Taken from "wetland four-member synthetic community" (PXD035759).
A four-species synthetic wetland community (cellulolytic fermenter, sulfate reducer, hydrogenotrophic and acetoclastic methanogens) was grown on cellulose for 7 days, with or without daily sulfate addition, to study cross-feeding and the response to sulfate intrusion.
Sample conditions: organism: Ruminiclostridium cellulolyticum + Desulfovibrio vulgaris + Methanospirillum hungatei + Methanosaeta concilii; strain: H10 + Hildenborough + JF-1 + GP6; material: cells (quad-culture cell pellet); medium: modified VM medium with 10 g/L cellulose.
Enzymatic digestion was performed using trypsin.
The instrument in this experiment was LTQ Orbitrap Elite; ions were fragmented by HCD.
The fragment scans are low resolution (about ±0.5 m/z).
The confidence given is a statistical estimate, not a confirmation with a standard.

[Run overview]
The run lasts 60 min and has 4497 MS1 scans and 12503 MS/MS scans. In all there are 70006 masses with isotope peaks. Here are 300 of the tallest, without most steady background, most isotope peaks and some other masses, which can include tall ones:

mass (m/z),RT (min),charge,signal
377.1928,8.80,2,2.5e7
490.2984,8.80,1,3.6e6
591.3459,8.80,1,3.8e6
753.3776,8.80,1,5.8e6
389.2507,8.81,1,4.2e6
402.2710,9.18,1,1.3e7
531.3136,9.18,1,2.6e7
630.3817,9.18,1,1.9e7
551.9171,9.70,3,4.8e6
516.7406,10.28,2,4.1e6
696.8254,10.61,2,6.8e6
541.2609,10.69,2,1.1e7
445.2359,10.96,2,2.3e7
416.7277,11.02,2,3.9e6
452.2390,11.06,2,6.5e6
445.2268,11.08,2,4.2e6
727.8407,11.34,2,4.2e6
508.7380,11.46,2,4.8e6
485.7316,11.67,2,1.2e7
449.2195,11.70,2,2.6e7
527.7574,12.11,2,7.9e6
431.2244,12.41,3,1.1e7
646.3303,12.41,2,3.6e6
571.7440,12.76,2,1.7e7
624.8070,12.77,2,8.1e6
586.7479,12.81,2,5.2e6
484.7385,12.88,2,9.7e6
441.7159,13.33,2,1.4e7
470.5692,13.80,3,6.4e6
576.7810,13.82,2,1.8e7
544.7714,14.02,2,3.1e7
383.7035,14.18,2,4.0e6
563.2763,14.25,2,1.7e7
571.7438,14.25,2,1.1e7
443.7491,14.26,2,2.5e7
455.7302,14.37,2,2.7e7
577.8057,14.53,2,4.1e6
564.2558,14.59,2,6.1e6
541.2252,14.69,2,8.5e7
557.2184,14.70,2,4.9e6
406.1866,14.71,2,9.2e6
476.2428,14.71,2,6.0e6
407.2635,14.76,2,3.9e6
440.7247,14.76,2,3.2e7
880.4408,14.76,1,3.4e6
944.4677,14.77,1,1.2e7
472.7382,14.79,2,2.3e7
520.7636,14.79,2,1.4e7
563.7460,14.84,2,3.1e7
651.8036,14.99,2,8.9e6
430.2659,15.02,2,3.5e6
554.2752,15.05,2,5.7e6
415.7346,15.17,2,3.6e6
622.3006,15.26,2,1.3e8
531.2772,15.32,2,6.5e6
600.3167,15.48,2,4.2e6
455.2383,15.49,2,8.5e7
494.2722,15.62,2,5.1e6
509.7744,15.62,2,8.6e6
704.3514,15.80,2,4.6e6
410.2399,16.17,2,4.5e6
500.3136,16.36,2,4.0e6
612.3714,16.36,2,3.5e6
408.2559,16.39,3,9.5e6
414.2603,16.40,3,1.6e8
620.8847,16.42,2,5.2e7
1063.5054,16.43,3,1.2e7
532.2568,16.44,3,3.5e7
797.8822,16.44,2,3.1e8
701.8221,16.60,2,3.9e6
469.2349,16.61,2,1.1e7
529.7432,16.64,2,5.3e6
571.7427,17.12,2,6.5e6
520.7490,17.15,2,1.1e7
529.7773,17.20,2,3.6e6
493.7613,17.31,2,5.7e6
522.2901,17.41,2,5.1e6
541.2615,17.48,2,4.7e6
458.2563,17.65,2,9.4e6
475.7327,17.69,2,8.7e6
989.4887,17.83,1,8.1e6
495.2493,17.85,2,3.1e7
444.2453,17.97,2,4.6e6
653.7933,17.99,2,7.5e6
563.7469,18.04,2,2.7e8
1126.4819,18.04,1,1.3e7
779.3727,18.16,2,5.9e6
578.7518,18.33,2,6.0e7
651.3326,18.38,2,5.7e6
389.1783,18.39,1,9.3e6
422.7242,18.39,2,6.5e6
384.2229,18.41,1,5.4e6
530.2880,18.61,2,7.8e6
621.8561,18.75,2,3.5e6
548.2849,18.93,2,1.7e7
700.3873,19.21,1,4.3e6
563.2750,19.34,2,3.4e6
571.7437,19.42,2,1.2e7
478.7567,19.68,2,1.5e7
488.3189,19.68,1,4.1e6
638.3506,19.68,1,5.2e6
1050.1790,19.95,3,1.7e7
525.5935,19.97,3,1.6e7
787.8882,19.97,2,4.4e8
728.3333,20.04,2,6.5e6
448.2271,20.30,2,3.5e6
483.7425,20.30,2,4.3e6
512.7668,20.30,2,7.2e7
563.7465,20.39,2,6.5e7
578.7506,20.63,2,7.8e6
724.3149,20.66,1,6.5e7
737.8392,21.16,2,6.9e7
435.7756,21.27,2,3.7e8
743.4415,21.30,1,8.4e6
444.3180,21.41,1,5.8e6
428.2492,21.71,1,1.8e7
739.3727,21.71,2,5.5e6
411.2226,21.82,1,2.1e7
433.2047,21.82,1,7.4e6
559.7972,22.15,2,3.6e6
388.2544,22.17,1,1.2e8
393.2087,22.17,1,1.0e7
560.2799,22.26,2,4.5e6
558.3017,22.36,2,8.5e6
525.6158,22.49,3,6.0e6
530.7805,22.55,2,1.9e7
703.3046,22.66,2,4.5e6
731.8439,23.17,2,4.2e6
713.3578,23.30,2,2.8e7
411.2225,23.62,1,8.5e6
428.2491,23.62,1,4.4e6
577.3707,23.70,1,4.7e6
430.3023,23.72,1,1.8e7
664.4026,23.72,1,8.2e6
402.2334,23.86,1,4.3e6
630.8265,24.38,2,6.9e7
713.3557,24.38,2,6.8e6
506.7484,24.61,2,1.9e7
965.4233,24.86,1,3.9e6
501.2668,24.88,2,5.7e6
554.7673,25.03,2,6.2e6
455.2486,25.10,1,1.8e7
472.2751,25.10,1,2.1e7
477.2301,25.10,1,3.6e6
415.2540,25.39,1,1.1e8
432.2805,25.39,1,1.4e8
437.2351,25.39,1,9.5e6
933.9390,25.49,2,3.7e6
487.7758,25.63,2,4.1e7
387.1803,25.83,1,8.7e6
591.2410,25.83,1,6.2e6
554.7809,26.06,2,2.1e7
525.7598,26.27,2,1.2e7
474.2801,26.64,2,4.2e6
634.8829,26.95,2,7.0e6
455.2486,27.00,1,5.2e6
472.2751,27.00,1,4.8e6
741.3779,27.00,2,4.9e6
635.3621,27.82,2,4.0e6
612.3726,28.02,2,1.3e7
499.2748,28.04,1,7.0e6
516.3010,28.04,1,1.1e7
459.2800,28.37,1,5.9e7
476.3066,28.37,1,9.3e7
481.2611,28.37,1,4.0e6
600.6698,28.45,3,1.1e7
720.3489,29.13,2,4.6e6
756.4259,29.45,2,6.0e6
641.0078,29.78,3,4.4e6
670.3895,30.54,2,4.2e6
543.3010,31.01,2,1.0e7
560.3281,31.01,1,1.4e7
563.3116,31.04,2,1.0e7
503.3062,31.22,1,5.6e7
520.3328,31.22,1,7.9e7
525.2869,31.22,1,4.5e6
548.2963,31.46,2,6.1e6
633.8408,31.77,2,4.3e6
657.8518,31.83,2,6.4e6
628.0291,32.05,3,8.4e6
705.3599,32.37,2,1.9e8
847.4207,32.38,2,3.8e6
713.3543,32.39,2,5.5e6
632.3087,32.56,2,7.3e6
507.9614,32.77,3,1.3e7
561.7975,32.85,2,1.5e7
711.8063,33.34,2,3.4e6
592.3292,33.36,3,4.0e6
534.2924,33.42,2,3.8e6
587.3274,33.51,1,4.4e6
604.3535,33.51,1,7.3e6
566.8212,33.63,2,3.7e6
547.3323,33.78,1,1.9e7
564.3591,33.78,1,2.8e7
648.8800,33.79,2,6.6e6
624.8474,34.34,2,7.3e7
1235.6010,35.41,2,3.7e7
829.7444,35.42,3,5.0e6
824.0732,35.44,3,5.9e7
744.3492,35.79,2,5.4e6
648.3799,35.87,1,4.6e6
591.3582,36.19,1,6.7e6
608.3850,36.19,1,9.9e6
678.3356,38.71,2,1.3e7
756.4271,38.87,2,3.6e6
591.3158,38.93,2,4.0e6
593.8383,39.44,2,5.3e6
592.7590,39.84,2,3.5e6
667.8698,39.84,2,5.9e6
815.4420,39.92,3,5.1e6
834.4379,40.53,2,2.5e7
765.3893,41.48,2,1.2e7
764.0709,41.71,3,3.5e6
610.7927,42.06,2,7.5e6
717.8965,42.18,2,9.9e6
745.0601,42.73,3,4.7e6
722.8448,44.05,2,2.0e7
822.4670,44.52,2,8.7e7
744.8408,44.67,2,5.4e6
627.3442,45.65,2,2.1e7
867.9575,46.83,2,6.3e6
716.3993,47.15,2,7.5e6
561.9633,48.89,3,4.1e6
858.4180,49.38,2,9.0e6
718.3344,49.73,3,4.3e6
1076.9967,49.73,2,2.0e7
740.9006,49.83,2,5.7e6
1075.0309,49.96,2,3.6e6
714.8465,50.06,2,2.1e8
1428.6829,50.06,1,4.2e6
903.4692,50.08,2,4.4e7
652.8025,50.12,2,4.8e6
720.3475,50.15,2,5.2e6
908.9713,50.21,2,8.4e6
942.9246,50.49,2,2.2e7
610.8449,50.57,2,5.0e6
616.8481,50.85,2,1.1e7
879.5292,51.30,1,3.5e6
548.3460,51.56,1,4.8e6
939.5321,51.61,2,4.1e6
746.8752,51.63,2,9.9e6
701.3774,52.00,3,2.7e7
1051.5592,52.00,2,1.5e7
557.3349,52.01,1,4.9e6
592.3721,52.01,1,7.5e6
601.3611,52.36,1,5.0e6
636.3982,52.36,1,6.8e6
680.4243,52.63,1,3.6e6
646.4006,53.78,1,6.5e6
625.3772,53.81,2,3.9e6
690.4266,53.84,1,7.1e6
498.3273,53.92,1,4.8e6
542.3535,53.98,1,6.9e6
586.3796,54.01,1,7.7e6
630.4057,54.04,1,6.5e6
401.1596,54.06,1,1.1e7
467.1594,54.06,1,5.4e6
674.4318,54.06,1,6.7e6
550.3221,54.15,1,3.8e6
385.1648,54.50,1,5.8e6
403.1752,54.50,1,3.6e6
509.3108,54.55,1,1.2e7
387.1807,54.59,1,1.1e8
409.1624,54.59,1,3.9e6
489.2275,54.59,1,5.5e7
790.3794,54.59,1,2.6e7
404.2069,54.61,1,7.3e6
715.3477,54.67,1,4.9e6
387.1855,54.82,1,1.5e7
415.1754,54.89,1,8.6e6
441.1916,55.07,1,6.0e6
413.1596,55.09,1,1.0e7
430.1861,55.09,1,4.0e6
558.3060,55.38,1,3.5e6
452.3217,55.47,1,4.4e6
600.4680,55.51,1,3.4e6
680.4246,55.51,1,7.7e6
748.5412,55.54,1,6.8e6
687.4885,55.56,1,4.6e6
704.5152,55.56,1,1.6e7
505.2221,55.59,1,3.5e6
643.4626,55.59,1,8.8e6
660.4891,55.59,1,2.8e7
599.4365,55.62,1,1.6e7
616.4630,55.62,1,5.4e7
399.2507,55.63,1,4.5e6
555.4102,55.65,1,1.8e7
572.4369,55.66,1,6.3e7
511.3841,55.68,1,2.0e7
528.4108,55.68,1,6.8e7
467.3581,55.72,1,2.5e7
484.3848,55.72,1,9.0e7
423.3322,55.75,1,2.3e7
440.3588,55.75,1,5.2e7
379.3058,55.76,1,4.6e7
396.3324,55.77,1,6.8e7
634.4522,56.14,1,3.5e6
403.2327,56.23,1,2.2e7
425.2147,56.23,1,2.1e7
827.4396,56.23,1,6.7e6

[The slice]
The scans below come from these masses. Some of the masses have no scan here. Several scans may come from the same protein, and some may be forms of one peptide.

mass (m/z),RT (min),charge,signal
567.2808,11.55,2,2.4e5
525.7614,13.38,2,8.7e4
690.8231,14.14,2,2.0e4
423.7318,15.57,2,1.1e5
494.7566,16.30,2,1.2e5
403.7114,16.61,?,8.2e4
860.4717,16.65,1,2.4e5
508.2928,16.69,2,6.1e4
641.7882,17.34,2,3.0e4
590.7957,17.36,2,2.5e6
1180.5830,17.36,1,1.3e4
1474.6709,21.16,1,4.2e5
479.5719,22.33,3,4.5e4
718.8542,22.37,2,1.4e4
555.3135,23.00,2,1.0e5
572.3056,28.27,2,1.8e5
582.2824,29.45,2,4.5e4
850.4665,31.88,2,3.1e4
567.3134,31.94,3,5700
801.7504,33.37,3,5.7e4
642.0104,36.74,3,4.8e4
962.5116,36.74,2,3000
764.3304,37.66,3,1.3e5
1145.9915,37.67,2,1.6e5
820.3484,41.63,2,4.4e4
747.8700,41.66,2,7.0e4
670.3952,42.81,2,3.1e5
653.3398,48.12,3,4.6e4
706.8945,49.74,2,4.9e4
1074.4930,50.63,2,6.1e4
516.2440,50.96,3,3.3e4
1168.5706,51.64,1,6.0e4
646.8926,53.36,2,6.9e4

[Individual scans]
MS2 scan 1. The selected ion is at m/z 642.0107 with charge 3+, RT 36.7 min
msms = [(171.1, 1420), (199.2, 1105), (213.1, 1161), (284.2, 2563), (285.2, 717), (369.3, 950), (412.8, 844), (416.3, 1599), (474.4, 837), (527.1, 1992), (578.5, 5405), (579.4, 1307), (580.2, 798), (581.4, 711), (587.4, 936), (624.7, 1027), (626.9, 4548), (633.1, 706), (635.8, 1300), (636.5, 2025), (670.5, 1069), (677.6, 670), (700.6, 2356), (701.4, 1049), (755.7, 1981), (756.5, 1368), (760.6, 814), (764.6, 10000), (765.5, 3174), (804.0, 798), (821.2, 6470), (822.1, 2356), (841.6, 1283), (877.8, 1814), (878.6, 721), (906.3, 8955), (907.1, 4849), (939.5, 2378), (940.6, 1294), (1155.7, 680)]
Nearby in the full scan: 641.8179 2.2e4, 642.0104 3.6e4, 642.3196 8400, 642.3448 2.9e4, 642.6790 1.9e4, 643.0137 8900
Best match: IGLIQEDSRGYIYPTAK
Confidence: 99%
Could also be: nothing close
Fragment ions:
y13(2+)	764.6
y16(2+)	906.3
y14(2+)	821.2
y10(2+)	578.5
y11-18(2+)	626.9
b3	284.2
y12(2+)	700.6
y15(2+)	877.8
y4	416.3
b2	171.1
y11(2+)	635.8
b4(2+)	199.2
a4	369.3
y10	1155.7

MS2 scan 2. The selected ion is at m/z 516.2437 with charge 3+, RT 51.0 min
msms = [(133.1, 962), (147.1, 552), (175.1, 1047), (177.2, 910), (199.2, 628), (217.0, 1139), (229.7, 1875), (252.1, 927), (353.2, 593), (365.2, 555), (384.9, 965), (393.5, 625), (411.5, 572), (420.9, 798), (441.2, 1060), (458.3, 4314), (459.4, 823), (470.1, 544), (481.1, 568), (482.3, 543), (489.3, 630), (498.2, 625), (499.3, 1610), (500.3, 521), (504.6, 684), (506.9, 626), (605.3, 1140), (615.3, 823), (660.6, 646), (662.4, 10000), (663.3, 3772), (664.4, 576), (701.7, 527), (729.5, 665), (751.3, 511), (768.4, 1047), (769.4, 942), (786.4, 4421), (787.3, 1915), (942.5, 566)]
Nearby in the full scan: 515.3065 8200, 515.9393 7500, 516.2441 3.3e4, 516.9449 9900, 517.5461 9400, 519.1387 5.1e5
Best match: NHTFDNGVGFPWR
Confidence: 99%
Could also be: nothing close
Fragment ions:
y5	662.4
b7	786.4
y3	458.3
y5 iso1	663.3
b7 iso1	787.3
y3(2+)	229.7
y4	605.3
y3-17	441.2
y1	175.1
b7-18	768.4
b7-18(2+)	384.9
b2	252.1
b3(2+)	177.2
b5	615.3
y3 iso1	459.4
b3	353.2
b9	942.5
b6(2+)	365.2
b4	500.3

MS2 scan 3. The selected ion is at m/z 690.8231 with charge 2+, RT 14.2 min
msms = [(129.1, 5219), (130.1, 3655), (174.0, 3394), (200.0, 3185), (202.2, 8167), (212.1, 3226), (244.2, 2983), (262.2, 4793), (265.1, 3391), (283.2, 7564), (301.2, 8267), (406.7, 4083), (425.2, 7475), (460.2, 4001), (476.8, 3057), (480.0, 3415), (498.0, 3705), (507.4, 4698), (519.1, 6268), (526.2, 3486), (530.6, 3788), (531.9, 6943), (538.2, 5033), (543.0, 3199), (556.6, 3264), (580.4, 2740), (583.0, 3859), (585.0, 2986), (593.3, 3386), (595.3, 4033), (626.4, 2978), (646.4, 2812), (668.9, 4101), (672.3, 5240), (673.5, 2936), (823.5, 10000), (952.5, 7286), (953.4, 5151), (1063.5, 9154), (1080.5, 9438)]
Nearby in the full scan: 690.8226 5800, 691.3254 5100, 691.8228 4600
Best match: NSVQEGGNGIYDK
Confidence: 99%
Could also be: nothing close
Fragment ions:
y8	823.5
y10	1080.5
b3	301.2
b2	202.2
b3-18	283.2
y3	425.2
y9	952.5
b7	672.3
y1-18	129.1
y9 iso1	953.4
y4	538.2
y2	262.2
y5	595.3
a2	174.0
y9(2+)	476.8
y2-18	244.2

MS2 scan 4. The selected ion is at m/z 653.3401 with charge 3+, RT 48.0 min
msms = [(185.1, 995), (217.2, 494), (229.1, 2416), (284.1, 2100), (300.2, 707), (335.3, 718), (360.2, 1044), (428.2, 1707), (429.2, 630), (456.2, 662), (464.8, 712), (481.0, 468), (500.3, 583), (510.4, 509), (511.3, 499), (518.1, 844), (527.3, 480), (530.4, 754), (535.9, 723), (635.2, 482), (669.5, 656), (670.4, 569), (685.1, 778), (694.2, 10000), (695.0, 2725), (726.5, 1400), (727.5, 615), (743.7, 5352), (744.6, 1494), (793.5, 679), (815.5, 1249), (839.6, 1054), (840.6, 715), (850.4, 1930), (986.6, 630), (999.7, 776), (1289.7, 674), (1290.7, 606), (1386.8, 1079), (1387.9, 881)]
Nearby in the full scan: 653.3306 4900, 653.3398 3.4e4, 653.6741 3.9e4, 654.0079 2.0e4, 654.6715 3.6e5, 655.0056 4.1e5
Best match: GGNMIVPSDTFISEHIIK
Confidence: 99%
Could also be: nothing close
Fragment ions:
y12(2+)	694.2
y13(2+)	743.7
b3	229.1
y6	726.5
y12	1386.8
y7	839.6
b4	360.2
y12 iso1	1387.9
y12-18(2+)	685.1
b7(2+)	335.3
y7 iso1	840.6
b15(2+)	793.5
y11	1289.7
b5-17	456.2
b7	669.5
y8	986.6
y6 iso1	727.5
y11 iso1	1290.7
y4	510.4

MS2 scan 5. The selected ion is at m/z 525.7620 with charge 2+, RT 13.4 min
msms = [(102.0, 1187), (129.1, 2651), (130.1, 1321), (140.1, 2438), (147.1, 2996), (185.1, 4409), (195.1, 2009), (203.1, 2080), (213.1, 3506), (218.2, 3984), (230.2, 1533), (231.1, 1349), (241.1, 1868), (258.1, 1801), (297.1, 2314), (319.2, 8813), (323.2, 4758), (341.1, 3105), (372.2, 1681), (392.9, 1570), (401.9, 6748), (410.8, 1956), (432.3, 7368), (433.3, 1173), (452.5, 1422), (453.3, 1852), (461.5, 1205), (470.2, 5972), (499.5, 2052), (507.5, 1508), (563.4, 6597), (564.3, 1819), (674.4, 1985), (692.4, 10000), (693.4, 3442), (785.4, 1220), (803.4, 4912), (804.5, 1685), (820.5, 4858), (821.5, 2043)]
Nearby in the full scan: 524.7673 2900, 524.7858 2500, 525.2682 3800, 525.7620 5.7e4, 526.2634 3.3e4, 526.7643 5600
Best match: ETQEMLTAK
Confidence: 99%
Could also be: nothing close
Fragment ions:
y6	692.4
y3	319.2
y4	432.3
y5	563.4
b4-18	470.2
y7	820.5
y2	218.2
b2-18	213.1
y6 iso1	693.4
b3-18	341.1
y1	147.1
y1-18	129.1
a2	203.1
y7 iso1	821.5
y6-18	674.4
y7(2+)	410.8
y5 iso1	564.3
b2	231.1
y8(2+)	461.5
a1	102.0
y4 iso1	433.3

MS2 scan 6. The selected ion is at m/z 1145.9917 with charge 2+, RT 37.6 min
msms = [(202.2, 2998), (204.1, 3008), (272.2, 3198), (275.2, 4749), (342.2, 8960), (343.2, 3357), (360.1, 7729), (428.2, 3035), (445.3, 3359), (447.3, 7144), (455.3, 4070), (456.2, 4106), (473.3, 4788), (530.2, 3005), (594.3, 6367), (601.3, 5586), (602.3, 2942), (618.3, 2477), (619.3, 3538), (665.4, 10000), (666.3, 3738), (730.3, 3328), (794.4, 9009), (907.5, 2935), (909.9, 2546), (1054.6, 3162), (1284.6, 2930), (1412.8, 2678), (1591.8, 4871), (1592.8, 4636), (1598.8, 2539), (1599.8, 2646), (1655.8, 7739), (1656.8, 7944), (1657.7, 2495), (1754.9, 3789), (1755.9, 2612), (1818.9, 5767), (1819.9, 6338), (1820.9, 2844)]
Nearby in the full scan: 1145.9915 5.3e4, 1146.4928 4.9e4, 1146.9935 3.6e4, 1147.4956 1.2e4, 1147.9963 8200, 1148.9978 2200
Best match: SNTGIYGGEQDDFLEAM[+15.9949]GDAGK
Confidence: 99%
Could also be: nothing close
Fragment ions:
y7	665.4
y8	794.4
b4-18	342.2
y16 iso1	1656.8
y16	1655.8
b4	360.1
y5	447.3
y6	594.3
y17 iso1	1819.9
y17	1818.9
b5	473.3
a3 or y3	275.2
b5-17	456.2
b5-18	455.3
y7 iso1	666.3
b6-17	619.3
a5	445.3
y10	1054.6
y2	204.1
b2	202.2
y9	907.5
y12	1284.6
y13	1412.8
y15 iso1	1599.8
y17(2+)	909.9
y15	1598.8
b6-18	618.3

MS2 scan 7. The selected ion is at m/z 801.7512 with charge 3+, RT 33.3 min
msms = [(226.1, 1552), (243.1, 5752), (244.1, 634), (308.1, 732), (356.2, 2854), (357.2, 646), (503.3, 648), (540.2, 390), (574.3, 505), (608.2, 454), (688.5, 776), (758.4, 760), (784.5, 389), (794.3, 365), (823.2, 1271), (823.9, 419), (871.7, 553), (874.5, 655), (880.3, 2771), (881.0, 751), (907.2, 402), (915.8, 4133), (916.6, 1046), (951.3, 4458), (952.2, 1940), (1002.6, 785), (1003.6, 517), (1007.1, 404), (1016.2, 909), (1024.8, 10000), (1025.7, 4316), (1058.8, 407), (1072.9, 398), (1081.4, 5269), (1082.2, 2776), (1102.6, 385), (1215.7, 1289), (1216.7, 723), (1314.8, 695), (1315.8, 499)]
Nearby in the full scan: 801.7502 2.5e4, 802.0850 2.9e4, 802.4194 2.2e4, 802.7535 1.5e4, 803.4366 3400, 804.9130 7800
Best match: NQIFAANGSSVVNVQADNTGRLK
Confidence: 99%
Could also be: nothing close
Fragment ions:
y20(2+)	1024.8
b2	243.1
y21(2+)	1081.4
y19(2+)	951.3
y18(2+) or b18(2+)	915.8
b3	356.2
y17(2+)	880.3
b2-17	226.1
y11	1215.7
y16(2+)	823.2
y9	1002.6
y6	688.5
y11 iso1	1216.7
y12	1314.8
y8	874.5
b4	503.3
b3 iso1	357.2
y9 iso1	1003.6
b5	574.3
y12 iso1	1315.8
y11(2+)	608.2

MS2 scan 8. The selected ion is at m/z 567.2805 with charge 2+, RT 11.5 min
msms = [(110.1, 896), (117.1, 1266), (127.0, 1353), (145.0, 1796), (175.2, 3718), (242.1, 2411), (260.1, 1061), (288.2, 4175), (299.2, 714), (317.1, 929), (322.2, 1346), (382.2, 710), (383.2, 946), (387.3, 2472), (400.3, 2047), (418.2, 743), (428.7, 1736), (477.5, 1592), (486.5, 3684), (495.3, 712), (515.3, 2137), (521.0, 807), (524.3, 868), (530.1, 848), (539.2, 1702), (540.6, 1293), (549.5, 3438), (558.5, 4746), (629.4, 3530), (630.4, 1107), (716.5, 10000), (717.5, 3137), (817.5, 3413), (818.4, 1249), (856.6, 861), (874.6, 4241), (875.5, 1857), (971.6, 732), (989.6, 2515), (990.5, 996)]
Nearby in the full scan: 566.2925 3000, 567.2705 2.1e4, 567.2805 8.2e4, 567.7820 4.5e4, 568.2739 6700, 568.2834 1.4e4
Best match: GSDGTSNQVLR
Confidence: 99%
Could also be: nothing close
Fragment ions:
y6	716.5
p-18(2+)	558.5
y8	874.6
y2	288.2
y1	175.2
y5	629.4
y7	817.5
y6 iso1	717.5
y9	989.6
y3	387.3
b3-18	242.1
y4	515.3
b5-18 or y7-18(2+)	400.3
y8 iso1	875.5
b2	145.0
b2-18	127.0
a2	117.1
y7 iso1	818.4
y5 iso1	630.4
b3	260.1
y9 iso1	990.5
b4	317.1
y8-18	856.6
b5	418.2
y9-18	971.6
b4-18	299.2
y9(2+)	495.3

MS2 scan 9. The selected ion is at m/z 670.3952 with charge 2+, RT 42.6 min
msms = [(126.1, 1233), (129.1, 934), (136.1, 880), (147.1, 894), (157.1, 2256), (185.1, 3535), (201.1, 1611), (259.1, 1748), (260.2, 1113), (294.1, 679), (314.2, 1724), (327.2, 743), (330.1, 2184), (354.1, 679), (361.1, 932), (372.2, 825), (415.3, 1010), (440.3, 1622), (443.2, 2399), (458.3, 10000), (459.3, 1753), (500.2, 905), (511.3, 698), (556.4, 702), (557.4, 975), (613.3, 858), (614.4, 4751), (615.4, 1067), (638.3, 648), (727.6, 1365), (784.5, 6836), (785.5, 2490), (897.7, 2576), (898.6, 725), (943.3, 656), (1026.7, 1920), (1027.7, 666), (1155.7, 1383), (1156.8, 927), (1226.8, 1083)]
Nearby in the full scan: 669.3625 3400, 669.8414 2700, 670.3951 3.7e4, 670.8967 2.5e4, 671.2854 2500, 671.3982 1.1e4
Best match: IAEELGIGVPTLK
Confidence: 99%
Could also be: nothing close
Fragment ions:
y4	458.3
y8	784.5
y6	614.4
b2	185.1
y9	897.7
y8 iso1	785.5
b4	443.2
a2	157.1
y10	1026.7
y4 iso1	459.3
b3	314.2
y4-18 or y9-18(2+)	440.3
y11	1155.7
y7	727.6
y12	1226.8
y6 iso1	615.4
a4	415.3
y5	557.4
y1-18	129.1
y11 iso1	1156.8
y1	147.1
b6	613.3
y9 iso1	898.6
b5	556.4
y10 iso1	1027.7

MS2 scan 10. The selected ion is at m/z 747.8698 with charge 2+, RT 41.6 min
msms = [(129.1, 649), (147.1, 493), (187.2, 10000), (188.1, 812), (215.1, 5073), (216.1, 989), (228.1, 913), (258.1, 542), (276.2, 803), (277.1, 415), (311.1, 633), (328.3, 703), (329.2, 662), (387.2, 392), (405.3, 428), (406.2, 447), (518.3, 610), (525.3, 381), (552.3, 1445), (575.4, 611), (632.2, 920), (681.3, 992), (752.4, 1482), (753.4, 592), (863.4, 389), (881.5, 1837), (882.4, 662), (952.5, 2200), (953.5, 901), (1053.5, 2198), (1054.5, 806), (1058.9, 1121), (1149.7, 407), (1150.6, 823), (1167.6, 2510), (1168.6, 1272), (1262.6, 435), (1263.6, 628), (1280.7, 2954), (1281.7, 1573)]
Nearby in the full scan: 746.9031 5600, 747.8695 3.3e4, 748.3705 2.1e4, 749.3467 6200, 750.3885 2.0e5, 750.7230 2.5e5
Best match: TILNTAEAEFEEK
Confidence: 99%
Could also be: nothing close
Fragment ions:
a2	187.2
b2	215.1
y11	1280.7
y10	1167.6
y8	952.5
y9	1053.5
y7	881.5
y11 iso1	1281.7
y6	752.4
y4	552.3
y10 iso1	1168.6
y5	681.3
y8 iso1	953.5
y10-17	1150.6
y9 iso1	1054.5
y2	276.2
b3	328.3
y7 iso1	882.4
y1-18	129.1
y11-17	1263.6
y10-18(2+)	575.4
y9-18(2+)	518.3
y6 iso1	753.4
y2-18	258.1
y1	147.1
y11-18	1262.6
y3	405.3
y10-18	1149.7
y3-18	387.2
y7-18	863.4
b5-18	525.3

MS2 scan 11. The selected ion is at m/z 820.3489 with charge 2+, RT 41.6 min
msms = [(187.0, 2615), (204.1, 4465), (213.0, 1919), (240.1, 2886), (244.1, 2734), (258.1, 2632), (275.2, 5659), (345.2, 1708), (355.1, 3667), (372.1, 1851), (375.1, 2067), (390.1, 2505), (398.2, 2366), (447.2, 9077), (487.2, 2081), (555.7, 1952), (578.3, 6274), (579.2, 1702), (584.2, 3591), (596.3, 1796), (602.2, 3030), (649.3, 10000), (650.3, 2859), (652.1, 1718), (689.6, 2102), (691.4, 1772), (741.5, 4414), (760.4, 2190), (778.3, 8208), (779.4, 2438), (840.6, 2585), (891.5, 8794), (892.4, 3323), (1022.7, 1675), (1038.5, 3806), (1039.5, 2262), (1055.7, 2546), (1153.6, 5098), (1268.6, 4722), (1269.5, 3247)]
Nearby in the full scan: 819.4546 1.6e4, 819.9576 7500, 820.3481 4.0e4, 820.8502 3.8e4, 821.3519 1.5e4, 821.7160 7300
Best match: GGEQDDFLEAMGDAGK
Confidence: 99%
Could also be: nothing close
Fragment ions:
y7	649.3
y5	447.2
y9	891.5
y8	778.3
y6	578.3
y3	275.2
y11	1153.6
y12	1268.6
y2	204.1
y10	1038.5
b4-17	355.1
b6-18	584.2
y9 iso1	892.4
y12 iso1	1269.5
b6	602.2
y7 iso1	650.3
b3	244.1
y3-17	258.1
y2-17	187.0
y4	390.1
y8 iso1	779.4
y10 iso1	1039.5
y8-18	760.4
b5	487.2
b4	372.1
y6 iso1	579.2

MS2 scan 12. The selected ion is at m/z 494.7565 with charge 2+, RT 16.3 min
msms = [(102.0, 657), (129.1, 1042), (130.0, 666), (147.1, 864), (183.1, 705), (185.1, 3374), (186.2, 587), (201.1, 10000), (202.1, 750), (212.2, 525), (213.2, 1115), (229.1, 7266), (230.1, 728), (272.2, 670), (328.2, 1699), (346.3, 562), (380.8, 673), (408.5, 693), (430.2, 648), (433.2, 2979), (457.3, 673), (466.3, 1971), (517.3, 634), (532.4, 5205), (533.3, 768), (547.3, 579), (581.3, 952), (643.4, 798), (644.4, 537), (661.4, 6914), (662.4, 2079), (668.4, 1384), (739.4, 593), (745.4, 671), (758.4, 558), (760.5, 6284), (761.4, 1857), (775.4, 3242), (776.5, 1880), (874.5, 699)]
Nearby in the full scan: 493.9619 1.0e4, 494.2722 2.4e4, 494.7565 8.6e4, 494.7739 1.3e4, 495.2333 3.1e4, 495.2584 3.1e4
Best match: DIVEVSNGR
Confidence: 99%
Could also be: nothing close
Fragment ions:
a2	201.1
b2	229.1
y6	661.4
y7	760.5
y5	532.4
y4	433.2
y6 iso1	662.4
y7 iso1	761.4
b3 or y3-18	328.2
y5 iso1	533.3
b4	457.3
y7(2+)	380.8
b7-18	739.4
y3	346.3
b2-17	212.2

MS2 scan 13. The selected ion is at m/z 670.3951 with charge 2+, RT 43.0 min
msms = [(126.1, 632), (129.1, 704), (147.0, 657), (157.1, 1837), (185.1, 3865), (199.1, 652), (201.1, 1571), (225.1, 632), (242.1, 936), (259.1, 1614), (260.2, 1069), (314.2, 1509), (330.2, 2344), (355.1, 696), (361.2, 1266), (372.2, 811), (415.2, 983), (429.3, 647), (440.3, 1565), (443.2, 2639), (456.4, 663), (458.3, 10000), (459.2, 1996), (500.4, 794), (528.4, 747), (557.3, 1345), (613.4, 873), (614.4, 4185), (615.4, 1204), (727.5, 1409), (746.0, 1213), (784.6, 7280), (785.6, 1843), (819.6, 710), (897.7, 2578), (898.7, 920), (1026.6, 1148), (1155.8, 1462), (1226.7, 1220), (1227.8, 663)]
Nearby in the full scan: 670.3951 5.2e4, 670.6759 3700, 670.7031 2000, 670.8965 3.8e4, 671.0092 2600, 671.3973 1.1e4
Same precursor as scan 9 and at about the same time. Shared peaks include scan 9's y5, y6, y7, y8, y9, y10, y11 and y12.
Best match: IAEELGIGVPTLK
Confidence: 99%
Could also be: nothing close
Fragment ions:
y4	458.3
y8	784.6
y6	614.4
b2	185.1
b4	443.2
y9	897.7
y4 iso1	459.2
y8 iso1	785.6
a2	157.1
y4-18 or y9-18(2+)	440.3
b3	314.2
y11	1155.8
y7	727.5
y5	557.3
y3	361.2
y12	1226.7
y6 iso1	615.4
y10	1026.6
y2	260.2
a4	415.2
y2-18	242.1
y9 iso1	898.7
b6	613.4
a5	528.4
y1-18	129.1
y12 iso1	1227.8
y1	147.0

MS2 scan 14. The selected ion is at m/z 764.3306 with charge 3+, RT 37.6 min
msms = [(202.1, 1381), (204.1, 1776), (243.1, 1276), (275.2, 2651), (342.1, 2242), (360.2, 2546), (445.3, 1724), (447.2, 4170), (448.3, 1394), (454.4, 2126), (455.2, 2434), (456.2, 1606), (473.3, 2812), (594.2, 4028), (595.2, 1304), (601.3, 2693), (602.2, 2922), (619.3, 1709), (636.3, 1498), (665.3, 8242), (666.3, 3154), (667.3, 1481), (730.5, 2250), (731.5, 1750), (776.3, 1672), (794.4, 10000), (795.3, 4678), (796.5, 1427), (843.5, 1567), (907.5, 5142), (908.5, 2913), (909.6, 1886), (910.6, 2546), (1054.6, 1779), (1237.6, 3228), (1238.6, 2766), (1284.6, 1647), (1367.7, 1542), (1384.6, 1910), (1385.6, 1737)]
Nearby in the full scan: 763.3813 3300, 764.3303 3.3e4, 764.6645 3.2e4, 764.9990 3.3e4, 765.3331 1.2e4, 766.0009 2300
The same neutral mass as scan 6, at another charge and at about the same time. Shared peaks include scan 6's y2, y5, y6, y7, y8, y9, y10 and y12.
Best match: SNTGIYGGEQDDFLEAM[+15.9949]GDAGK
Confidence: 99%
Could also be: nothing close
Fragment ions:
y8	794.4
y7	665.3
y9	907.5
y8 iso1	795.3
y5	447.2
y6	594.2
b12	1237.6
y7 iso1	666.3
y9 iso1	908.5
b5	473.3
b12 iso1	1238.6
y3	275.2
b4	360.2
b5-18	455.2
b4-18	342.1
y9(2+)	454.4
b13	1384.6
y10	1054.6
y2	204.1
b13 iso1	1385.6
a5	445.3
b12(2+) or b6-17	619.3
y8-18	776.3
y12	1284.6
b6	636.3
y5 iso1	448.3
b2	202.1
y6 iso1	595.2

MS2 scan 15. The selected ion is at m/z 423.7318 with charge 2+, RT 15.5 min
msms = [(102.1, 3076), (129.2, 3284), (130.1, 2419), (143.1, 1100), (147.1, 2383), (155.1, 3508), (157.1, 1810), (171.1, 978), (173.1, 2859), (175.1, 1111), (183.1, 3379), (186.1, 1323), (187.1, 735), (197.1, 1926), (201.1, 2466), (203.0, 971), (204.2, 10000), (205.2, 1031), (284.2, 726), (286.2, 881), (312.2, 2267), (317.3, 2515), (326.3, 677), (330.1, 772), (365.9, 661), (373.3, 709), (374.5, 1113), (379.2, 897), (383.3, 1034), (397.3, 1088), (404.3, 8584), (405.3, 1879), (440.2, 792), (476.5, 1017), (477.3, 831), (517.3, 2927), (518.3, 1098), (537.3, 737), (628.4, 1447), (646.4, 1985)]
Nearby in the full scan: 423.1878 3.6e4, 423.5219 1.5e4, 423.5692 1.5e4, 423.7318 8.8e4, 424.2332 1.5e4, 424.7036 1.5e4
Best match: AEEISLGK
Confidence: 99%
Could also be: nothing close
Fragment ions:
y2	204.2
y4	404.3
b2-18	183.1
y1-18	129.2
y5	517.3
a2	173.1
y3	317.3
b2	201.1
y1	147.1
b3-18	312.2
y6	646.4
y4 iso1	405.3
y2-18	186.1
y5 iso1	518.3
b3	330.1

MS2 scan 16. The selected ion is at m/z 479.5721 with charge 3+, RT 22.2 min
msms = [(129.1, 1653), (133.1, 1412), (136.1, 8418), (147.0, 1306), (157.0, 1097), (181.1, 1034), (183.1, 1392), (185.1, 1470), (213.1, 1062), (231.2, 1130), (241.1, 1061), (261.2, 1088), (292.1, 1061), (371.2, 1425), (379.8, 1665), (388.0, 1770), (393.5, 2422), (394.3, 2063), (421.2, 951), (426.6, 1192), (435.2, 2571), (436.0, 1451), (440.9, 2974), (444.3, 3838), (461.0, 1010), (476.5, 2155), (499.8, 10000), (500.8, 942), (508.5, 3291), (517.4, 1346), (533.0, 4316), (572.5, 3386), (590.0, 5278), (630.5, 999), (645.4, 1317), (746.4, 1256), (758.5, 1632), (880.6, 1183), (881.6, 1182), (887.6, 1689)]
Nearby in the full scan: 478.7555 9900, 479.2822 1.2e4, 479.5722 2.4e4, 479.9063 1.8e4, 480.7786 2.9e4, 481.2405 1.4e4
Best match: EEYQELDRLNK
Confidence: 99%
Could also be: nothing close
Fragment ions:
imm(Y)	136.1
y9(2+)	590.0
y7(2+)	444.3
y8(2+)	508.5
y7	887.6
y6(2+)	379.8
y1-18	129.1
y6	758.5
y5	645.4
y1	147.0
a2	231.2
y2	261.2
b2-18	241.1

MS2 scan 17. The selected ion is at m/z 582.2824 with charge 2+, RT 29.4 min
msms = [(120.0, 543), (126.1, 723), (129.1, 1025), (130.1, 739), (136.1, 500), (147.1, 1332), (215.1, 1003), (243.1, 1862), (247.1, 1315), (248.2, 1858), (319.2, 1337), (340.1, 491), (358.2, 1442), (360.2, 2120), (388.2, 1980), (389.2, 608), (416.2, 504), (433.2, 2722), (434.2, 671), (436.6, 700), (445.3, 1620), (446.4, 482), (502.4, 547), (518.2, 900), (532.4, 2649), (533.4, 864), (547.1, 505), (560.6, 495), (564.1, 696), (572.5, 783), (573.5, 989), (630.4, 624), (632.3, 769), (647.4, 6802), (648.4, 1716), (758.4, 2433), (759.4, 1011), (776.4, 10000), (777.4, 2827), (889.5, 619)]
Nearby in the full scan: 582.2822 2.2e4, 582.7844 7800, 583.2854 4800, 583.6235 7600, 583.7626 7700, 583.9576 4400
Best match: [-17.0265]-QYIEDVNATK
Confidence: 99%
Could also be: nothing close
Fragment ions:
y7	776.4
y6	647.4
y7 iso1	777.4
y4	433.2
y5	532.4
y7-18	758.4
a3	360.2
b3	388.2
y2	248.2
y6 iso1	648.4
y8(2+)	445.3
y3	319.2
y1	147.1
a2	247.1
y1-18	129.1
p-18(2+)	573.5
y5 iso1	533.4
b5	632.3
y4 iso1	434.2
y6-17	630.4
y8	889.5
b3 iso1	389.2
y4-17	416.2
imm(Y)	136.1

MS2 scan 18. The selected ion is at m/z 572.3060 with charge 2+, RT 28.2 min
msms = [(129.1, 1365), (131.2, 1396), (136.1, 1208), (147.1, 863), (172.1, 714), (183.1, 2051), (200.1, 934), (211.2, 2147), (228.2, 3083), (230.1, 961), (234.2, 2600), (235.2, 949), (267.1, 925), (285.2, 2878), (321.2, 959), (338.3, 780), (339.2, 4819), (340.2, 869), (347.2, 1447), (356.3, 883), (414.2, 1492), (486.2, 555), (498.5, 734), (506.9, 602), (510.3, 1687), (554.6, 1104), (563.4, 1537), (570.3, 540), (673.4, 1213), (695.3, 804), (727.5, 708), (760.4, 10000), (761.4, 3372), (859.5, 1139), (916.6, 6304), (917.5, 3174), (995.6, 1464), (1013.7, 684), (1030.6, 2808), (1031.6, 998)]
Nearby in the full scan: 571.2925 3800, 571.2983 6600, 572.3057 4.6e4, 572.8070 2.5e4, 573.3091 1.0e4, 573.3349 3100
Best match: LNGVSYYISK
Confidence: 99%
Could also be: nothing close
Fragment ions:
y6	760.4
y8	916.6
y6 iso1	761.4
y8 iso1	917.5
b2	228.2
b3	285.2
y9	1030.6
y2	234.2
b2-17	211.2
y4	510.3
p-18(2+)	563.4
y3	347.2
y1-18	129.1
y5	673.4
imm(Y)	136.1
y7	859.5
y9 iso1	1031.6
a2	200.1
b3-18	267.1
a4	356.3
y1	147.1
y9-17	1013.7
y9-18(2+)	506.9

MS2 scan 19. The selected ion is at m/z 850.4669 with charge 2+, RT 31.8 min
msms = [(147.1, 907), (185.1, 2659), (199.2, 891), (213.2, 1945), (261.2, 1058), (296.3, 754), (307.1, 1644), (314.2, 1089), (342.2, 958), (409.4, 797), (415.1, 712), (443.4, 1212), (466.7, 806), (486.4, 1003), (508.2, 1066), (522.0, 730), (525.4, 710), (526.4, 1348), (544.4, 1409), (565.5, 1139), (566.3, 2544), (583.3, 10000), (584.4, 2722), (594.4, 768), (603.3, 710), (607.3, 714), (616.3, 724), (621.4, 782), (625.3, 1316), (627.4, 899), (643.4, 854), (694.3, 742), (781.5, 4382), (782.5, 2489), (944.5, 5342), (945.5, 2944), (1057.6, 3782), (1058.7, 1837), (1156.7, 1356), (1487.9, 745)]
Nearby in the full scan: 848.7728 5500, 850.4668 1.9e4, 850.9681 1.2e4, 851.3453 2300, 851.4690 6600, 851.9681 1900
Best match: VLETTVIYPTPPQNK
Confidence: 99%
Could also be: nothing close
Fragment ions:
y5	583.3
y8	944.5
y7	781.5
y9	1057.6
y8 iso1	945.5
y5 iso1	584.4
a2	185.1
y5-17	566.3
y7 iso1	782.5
b2	213.2
y9 iso1	1058.7
b5	544.4
y10	1156.7
b5-18	526.4
b6-18	625.3
b4	443.4
y5-18	565.5
a3	314.2
y2	261.2
y4	486.4
b3	342.2
y1	147.1
b6	643.4
y13	1487.9

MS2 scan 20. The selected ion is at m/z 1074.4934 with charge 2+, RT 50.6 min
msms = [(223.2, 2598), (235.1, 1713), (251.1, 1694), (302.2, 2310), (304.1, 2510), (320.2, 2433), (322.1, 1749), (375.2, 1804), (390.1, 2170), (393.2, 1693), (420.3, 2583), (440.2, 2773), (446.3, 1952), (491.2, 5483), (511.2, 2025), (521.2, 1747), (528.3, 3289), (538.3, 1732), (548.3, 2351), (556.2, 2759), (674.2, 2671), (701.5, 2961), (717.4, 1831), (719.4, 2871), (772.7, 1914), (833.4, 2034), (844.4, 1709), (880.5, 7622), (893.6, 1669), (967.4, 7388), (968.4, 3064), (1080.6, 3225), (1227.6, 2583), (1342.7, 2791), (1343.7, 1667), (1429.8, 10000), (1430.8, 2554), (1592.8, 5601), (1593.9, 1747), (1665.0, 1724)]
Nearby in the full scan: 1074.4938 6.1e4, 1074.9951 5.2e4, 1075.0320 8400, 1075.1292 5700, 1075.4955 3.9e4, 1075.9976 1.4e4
Best match: YSSFAYSDFLSPYEASVSK
Confidence: 99%
Could also be: nothing close
Fragment ions:
y13	1429.8
y8	880.5
y9	967.4
y14	1592.8
y5	491.2
a5	528.3
y10	1080.6
y9 iso1	968.4
b6	719.4
y12	1342.7
b5	556.2
a2	223.2
y4	420.3
y11	1227.6
y13 iso1	1430.8
b3-18	320.2
y14 iso1	1593.9
b5-18	538.3
b2	251.1
y12 iso1	1343.7

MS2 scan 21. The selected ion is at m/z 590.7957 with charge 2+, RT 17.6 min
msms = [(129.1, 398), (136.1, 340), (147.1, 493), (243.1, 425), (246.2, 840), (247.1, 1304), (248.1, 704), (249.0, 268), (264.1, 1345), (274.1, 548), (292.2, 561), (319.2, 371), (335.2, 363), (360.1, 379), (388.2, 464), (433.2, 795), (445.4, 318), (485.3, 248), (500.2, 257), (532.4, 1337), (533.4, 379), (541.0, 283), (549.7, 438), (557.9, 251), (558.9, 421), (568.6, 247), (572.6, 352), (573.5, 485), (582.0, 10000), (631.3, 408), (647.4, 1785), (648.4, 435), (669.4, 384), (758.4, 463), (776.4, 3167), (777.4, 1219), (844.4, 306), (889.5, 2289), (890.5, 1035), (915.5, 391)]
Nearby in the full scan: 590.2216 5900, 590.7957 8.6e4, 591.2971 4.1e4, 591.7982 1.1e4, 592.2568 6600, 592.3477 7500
Relative to scan 17, the neutral mass is about 17.03 Da heavier. Recurring here: that scan's y1, y3, y4, y5, y6, y7, y8 and y8(2+).
Best match: QYIEDVNATK
Confidence: 99%
Could also be: nothing close
Fragment ions:
p-18(2+)	582.0
y7	776.4
y8	889.5
y6	647.4
a2	264.1
y5	532.4
y7 iso1	777.4
y8 iso1	890.5
y4	433.2
b2	292.2
b2-18	274.1
y1	147.1
b3-17	388.2
y7-18	758.4
y6 iso1	648.4
b5-18	631.3
y1-18	129.1
b8-18	915.5
y5 iso1	533.4
y3	319.2
imm(Y)	136.1
y8(2+)	445.4
b7-18	844.4

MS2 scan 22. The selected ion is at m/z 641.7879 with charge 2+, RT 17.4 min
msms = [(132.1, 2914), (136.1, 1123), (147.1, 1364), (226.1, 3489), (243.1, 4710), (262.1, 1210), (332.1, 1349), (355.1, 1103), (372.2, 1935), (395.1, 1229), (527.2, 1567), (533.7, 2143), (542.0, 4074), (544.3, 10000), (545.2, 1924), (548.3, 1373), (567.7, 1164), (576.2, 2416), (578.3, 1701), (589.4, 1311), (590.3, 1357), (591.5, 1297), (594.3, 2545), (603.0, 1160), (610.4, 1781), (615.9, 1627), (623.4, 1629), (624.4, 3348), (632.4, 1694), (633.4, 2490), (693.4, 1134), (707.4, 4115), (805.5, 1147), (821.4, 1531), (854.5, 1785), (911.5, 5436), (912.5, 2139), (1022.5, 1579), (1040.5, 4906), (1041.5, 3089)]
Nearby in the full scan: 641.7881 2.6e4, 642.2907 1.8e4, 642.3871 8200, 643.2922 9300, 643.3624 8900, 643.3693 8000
Best match: NQEGFYPNADK
Confidence: 99%
Could also be: nothing close
Fragment ions:
y5	544.3
y8	911.5
y9	1040.5
b2	243.1
y6	707.4
b2-17	226.1
y9 iso1	1041.5
b5	576.2
y8 iso1	912.5
b3	372.2
y5 iso1	545.2
y7	854.5
y9-18	1022.5
y5-17	527.2
a5	548.3
y1	147.1
y2	262.1
imm(Y)	136.1
b3-17	355.1

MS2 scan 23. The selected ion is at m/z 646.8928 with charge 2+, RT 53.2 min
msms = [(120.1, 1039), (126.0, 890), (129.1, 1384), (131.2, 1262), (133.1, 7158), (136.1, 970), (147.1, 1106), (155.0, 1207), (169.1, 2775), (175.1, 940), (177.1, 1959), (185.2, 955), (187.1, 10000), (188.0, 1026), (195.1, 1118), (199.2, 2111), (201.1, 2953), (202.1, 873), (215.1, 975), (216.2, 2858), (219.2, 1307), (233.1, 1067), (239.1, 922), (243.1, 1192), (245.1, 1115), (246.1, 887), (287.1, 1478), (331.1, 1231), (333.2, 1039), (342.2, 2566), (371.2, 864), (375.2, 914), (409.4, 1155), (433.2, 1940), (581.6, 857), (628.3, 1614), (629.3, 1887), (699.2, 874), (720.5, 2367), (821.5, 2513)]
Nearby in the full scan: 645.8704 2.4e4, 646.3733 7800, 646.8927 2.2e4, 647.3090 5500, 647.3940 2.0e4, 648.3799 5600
Best match: unknown

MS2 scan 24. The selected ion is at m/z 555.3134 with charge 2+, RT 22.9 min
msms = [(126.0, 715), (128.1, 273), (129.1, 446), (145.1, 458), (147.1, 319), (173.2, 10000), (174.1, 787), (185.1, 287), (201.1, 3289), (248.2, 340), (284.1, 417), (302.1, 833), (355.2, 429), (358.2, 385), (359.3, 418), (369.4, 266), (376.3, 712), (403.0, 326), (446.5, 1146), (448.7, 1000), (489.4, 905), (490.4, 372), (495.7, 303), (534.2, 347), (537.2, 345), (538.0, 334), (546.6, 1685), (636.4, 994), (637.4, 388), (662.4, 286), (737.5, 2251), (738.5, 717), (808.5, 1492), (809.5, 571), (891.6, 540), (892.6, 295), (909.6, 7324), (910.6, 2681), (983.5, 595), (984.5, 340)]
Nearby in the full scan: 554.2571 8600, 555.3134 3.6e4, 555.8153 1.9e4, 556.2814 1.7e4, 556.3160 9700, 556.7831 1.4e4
Best match: TVTATFIQTK
Confidence: 99%
Could also be: nothing close
Fragment ions:
a2	173.2
y8	909.6
b2	201.1
y8 iso1	910.6
y6	737.5
p-18(2+)	546.6
y7	808.5
y8-18(2+)	446.5
y5	636.4
y4	489.4
b3	302.1
y6 iso1	738.5
y3	376.3
y7 iso1	809.5
y8-18	891.6
y1-18	129.1
b4-18	355.2
y3-17	359.3
b3-18	284.1
y5 iso1	637.4
y3-18	358.2
y4 iso1	490.4
y2	248.2
y1	147.1
y6(2+)	369.4

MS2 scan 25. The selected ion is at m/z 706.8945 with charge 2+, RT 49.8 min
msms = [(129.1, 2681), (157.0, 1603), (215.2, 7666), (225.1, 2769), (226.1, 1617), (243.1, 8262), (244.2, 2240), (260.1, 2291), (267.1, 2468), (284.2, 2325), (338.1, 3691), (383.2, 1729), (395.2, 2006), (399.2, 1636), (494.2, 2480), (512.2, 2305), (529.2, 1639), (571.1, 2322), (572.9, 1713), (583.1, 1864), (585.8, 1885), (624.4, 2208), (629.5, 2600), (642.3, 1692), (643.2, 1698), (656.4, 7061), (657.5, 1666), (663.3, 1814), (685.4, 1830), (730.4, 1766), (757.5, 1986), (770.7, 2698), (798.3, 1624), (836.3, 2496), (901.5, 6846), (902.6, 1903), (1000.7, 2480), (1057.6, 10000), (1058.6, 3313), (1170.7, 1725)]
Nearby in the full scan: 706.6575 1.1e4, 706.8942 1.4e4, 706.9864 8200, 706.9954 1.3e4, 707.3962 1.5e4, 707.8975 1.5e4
Best match: ELIGVMNPADIIK
Confidence: 99%
Could also be: nothing close
Fragment ions:
y10	1057.6
b2	243.1
a2	215.2
y6	656.4
y8	901.5
b3-18	338.1
y10 iso1	1058.6
b2-18	225.1
y7	770.7
y1-18	129.1
b8-18	836.3
b5-18	494.2
y9	1000.7
b5	512.2
y2	260.1
b4-18	395.2
b7	757.5
y8 iso1	902.6
y11(2+)	585.8
y11	1170.7
b6	643.2
y6 iso1	657.5
y10(2+)	529.2

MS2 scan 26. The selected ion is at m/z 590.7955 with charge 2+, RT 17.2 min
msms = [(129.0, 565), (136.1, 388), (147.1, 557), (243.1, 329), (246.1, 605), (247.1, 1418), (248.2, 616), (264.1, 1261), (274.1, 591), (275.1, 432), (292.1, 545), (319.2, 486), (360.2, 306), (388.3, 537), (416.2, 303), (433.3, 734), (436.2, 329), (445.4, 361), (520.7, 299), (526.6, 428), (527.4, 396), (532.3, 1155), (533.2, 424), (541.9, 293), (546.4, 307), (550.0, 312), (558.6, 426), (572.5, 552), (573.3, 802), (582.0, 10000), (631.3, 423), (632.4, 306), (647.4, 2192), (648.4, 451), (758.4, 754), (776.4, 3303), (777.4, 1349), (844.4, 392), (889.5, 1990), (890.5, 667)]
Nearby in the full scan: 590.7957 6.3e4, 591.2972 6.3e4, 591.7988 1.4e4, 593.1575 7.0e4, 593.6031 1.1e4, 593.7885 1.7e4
Same precursor as scan 21 and at about the same time. The peaks in common include scan 21's y1, y3, y4, y5, y6, y7, y8 and y8(2+).
Best match: QYIEDVNATK
Confidence: 99%
Could also be: nothing close
Fragment ions:
p-18(2+)	582.0
y7	776.4
y6	647.4
y8	889.5
y7 iso1	777.4
a2	264.1
y5	532.3
y7-18	758.4
y4	433.3
y8 iso1	890.5
y2	248.2
b2-18	274.1
y1-18	129.0
y1	147.1
b2	292.1
b3-17	388.3
y3	319.2
y6 iso1	648.4
y5 iso1	533.2
b5-18	631.3
b7-18	844.4
imm(Y)	136.1
y8(2+)	445.4
y4-17	416.2

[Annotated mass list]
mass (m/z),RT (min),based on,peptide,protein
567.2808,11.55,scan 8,GSDGTSNQVLR,DUF6385 domain-containing protein (B8I1Q7)
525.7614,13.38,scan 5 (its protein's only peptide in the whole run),ETQEMLTAK,Uncharacterized protein (B8I1W9) (rests on one peptide)
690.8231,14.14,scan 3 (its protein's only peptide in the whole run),NSVQEGGNGIYDK,4-O-beta-D-mannosyl-D-glucose phosphorylase (B8I8W5) (rests on one peptide)
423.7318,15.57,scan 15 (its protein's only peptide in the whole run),AEEISLGK,Cell division protein ZapA (B8I4K8) (rests on one peptide)
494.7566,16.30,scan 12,DIVEVSNGR,Impact N-terminal domain-containing protein (B8I4L4)
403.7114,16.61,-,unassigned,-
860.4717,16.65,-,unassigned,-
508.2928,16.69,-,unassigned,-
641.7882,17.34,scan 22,NQEGFYPNADK,Endoglucanase (B8I5I9)
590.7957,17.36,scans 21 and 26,QYIEDVNATK,Metal dependent phosphohydrolase (B8I6I7)
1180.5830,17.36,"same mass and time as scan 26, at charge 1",QYIEDVNATK,Metal dependent phosphohydrolase (B8I6I7)
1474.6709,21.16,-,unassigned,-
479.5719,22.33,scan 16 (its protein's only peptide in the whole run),EEYQELDRLNK,Radical SAM domain protein (B8I5P8) (rests on one peptide)
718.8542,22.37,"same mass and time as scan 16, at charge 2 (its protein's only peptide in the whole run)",EEYQELDRLNK,Radical SAM domain protein (B8I5P8) (rests on one peptide)
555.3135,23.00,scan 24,TVTATFIQTK,Endoglucanase (B8I5I9)
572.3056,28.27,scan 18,LNGVSYYISK,S-layer domain protein (B8I596)
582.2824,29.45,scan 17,[-17.0265]-QYIEDVNATK,Metal dependent phosphohydrolase (B8I6I7)
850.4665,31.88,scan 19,VLETTVIYPTPPQNK,RNA binding S1 domain protein (B8I5S2)
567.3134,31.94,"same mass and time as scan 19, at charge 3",VLETTVIYPTPPQNK,RNA binding S1 domain protein (B8I5S2)
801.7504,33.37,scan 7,NQIFAANGSSVVNVQADNTGRLK,DUF6385 domain-containing protein (B8I1Q7)
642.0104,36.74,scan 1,IGLIQEDSRGYIYPTAK,S-layer domain protein (B8I596)
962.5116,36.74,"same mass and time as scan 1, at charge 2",IGLIQEDSRGYIYPTAK,S-layer domain protein (B8I596)
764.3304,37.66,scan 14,SNTGIYGGEQDDFLEAM[+15.9949]GDAGK,DUF362 domain-containing protein (B8I8P5)
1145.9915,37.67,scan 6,SNTGIYGGEQDDFLEAM[+15.9949]GDAGK,DUF362 domain-containing protein (B8I8P5)
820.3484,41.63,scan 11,GGEQDDFLEAMGDAGK,DUF362 domain-containing protein (B8I8P5)
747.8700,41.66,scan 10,TILNTAEAEFEEK,Impact N-terminal domain-containing protein (B8I4L4)
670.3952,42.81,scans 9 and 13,IAEELGIGVPTLK,RNA binding S1 domain protein (B8I5S2)
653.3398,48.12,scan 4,GGNMIVPSDTFISEHIIK,Metal dependent phosphohydrolase (B8I6I7)
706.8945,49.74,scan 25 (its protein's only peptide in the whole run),ELIGVMNPADIIK,Antifreeze protein type I (B8I1H8) (rests on one peptide)
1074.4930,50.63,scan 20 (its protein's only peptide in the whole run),YSSFAYSDFLSPYEASVSK,RNA-binding S4 domain protein (B8I756) (rests on one peptide)
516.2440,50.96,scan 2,NHTFDNGVGFPWR,Endoglucanase (B8I5I9)
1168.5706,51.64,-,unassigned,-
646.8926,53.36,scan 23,unassigned,-

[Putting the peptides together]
- Scans 1 and 18: 2 peptides of S-layer domain protein (Ccel_0289, B8I596). These scans cover residues 154-163 and 485-501 of its 534 residues.
- Scans 2, 22 and 24: 3 peptides of Endoglucanase (Ccel_2392, B8I5I9). These scans cover residues 40-52, 151-160 and 221-231 of its 874 residues.
- Scans 4, 17, 21 and 26: 2 peptides of Metal dependent phosphohydrolase (Ccel_0497, B8I6I7). These scans cover residues 25-42 and 77-86 of its 349 residues.
- Scans 6, 11 and 14: 2 peptides of DUF362 domain-containing protein (Ccel_0906, B8I8P5). These scans cover residues 224-245 of its 345 residues.
- Scans 7 and 8: 2 peptides of DUF6385 domain-containing protein (Ccel_3404, B8I1Q7). These scans cover residues 16-38 and 62-72 of its 534 residues.
- Scans 9, 13 and 19: 2 peptides of RNA binding S1 domain protein (Ccel_0354, B8I5S2). These scans cover residues 339-353 and 599-611 of its 718 residues.
- Scans 10 and 12: 2 peptides of Impact N-terminal domain-containing protein (Ccel_0180, B8I4L4). These scans cover residues 7-19 and 187-195 of its 216 residues.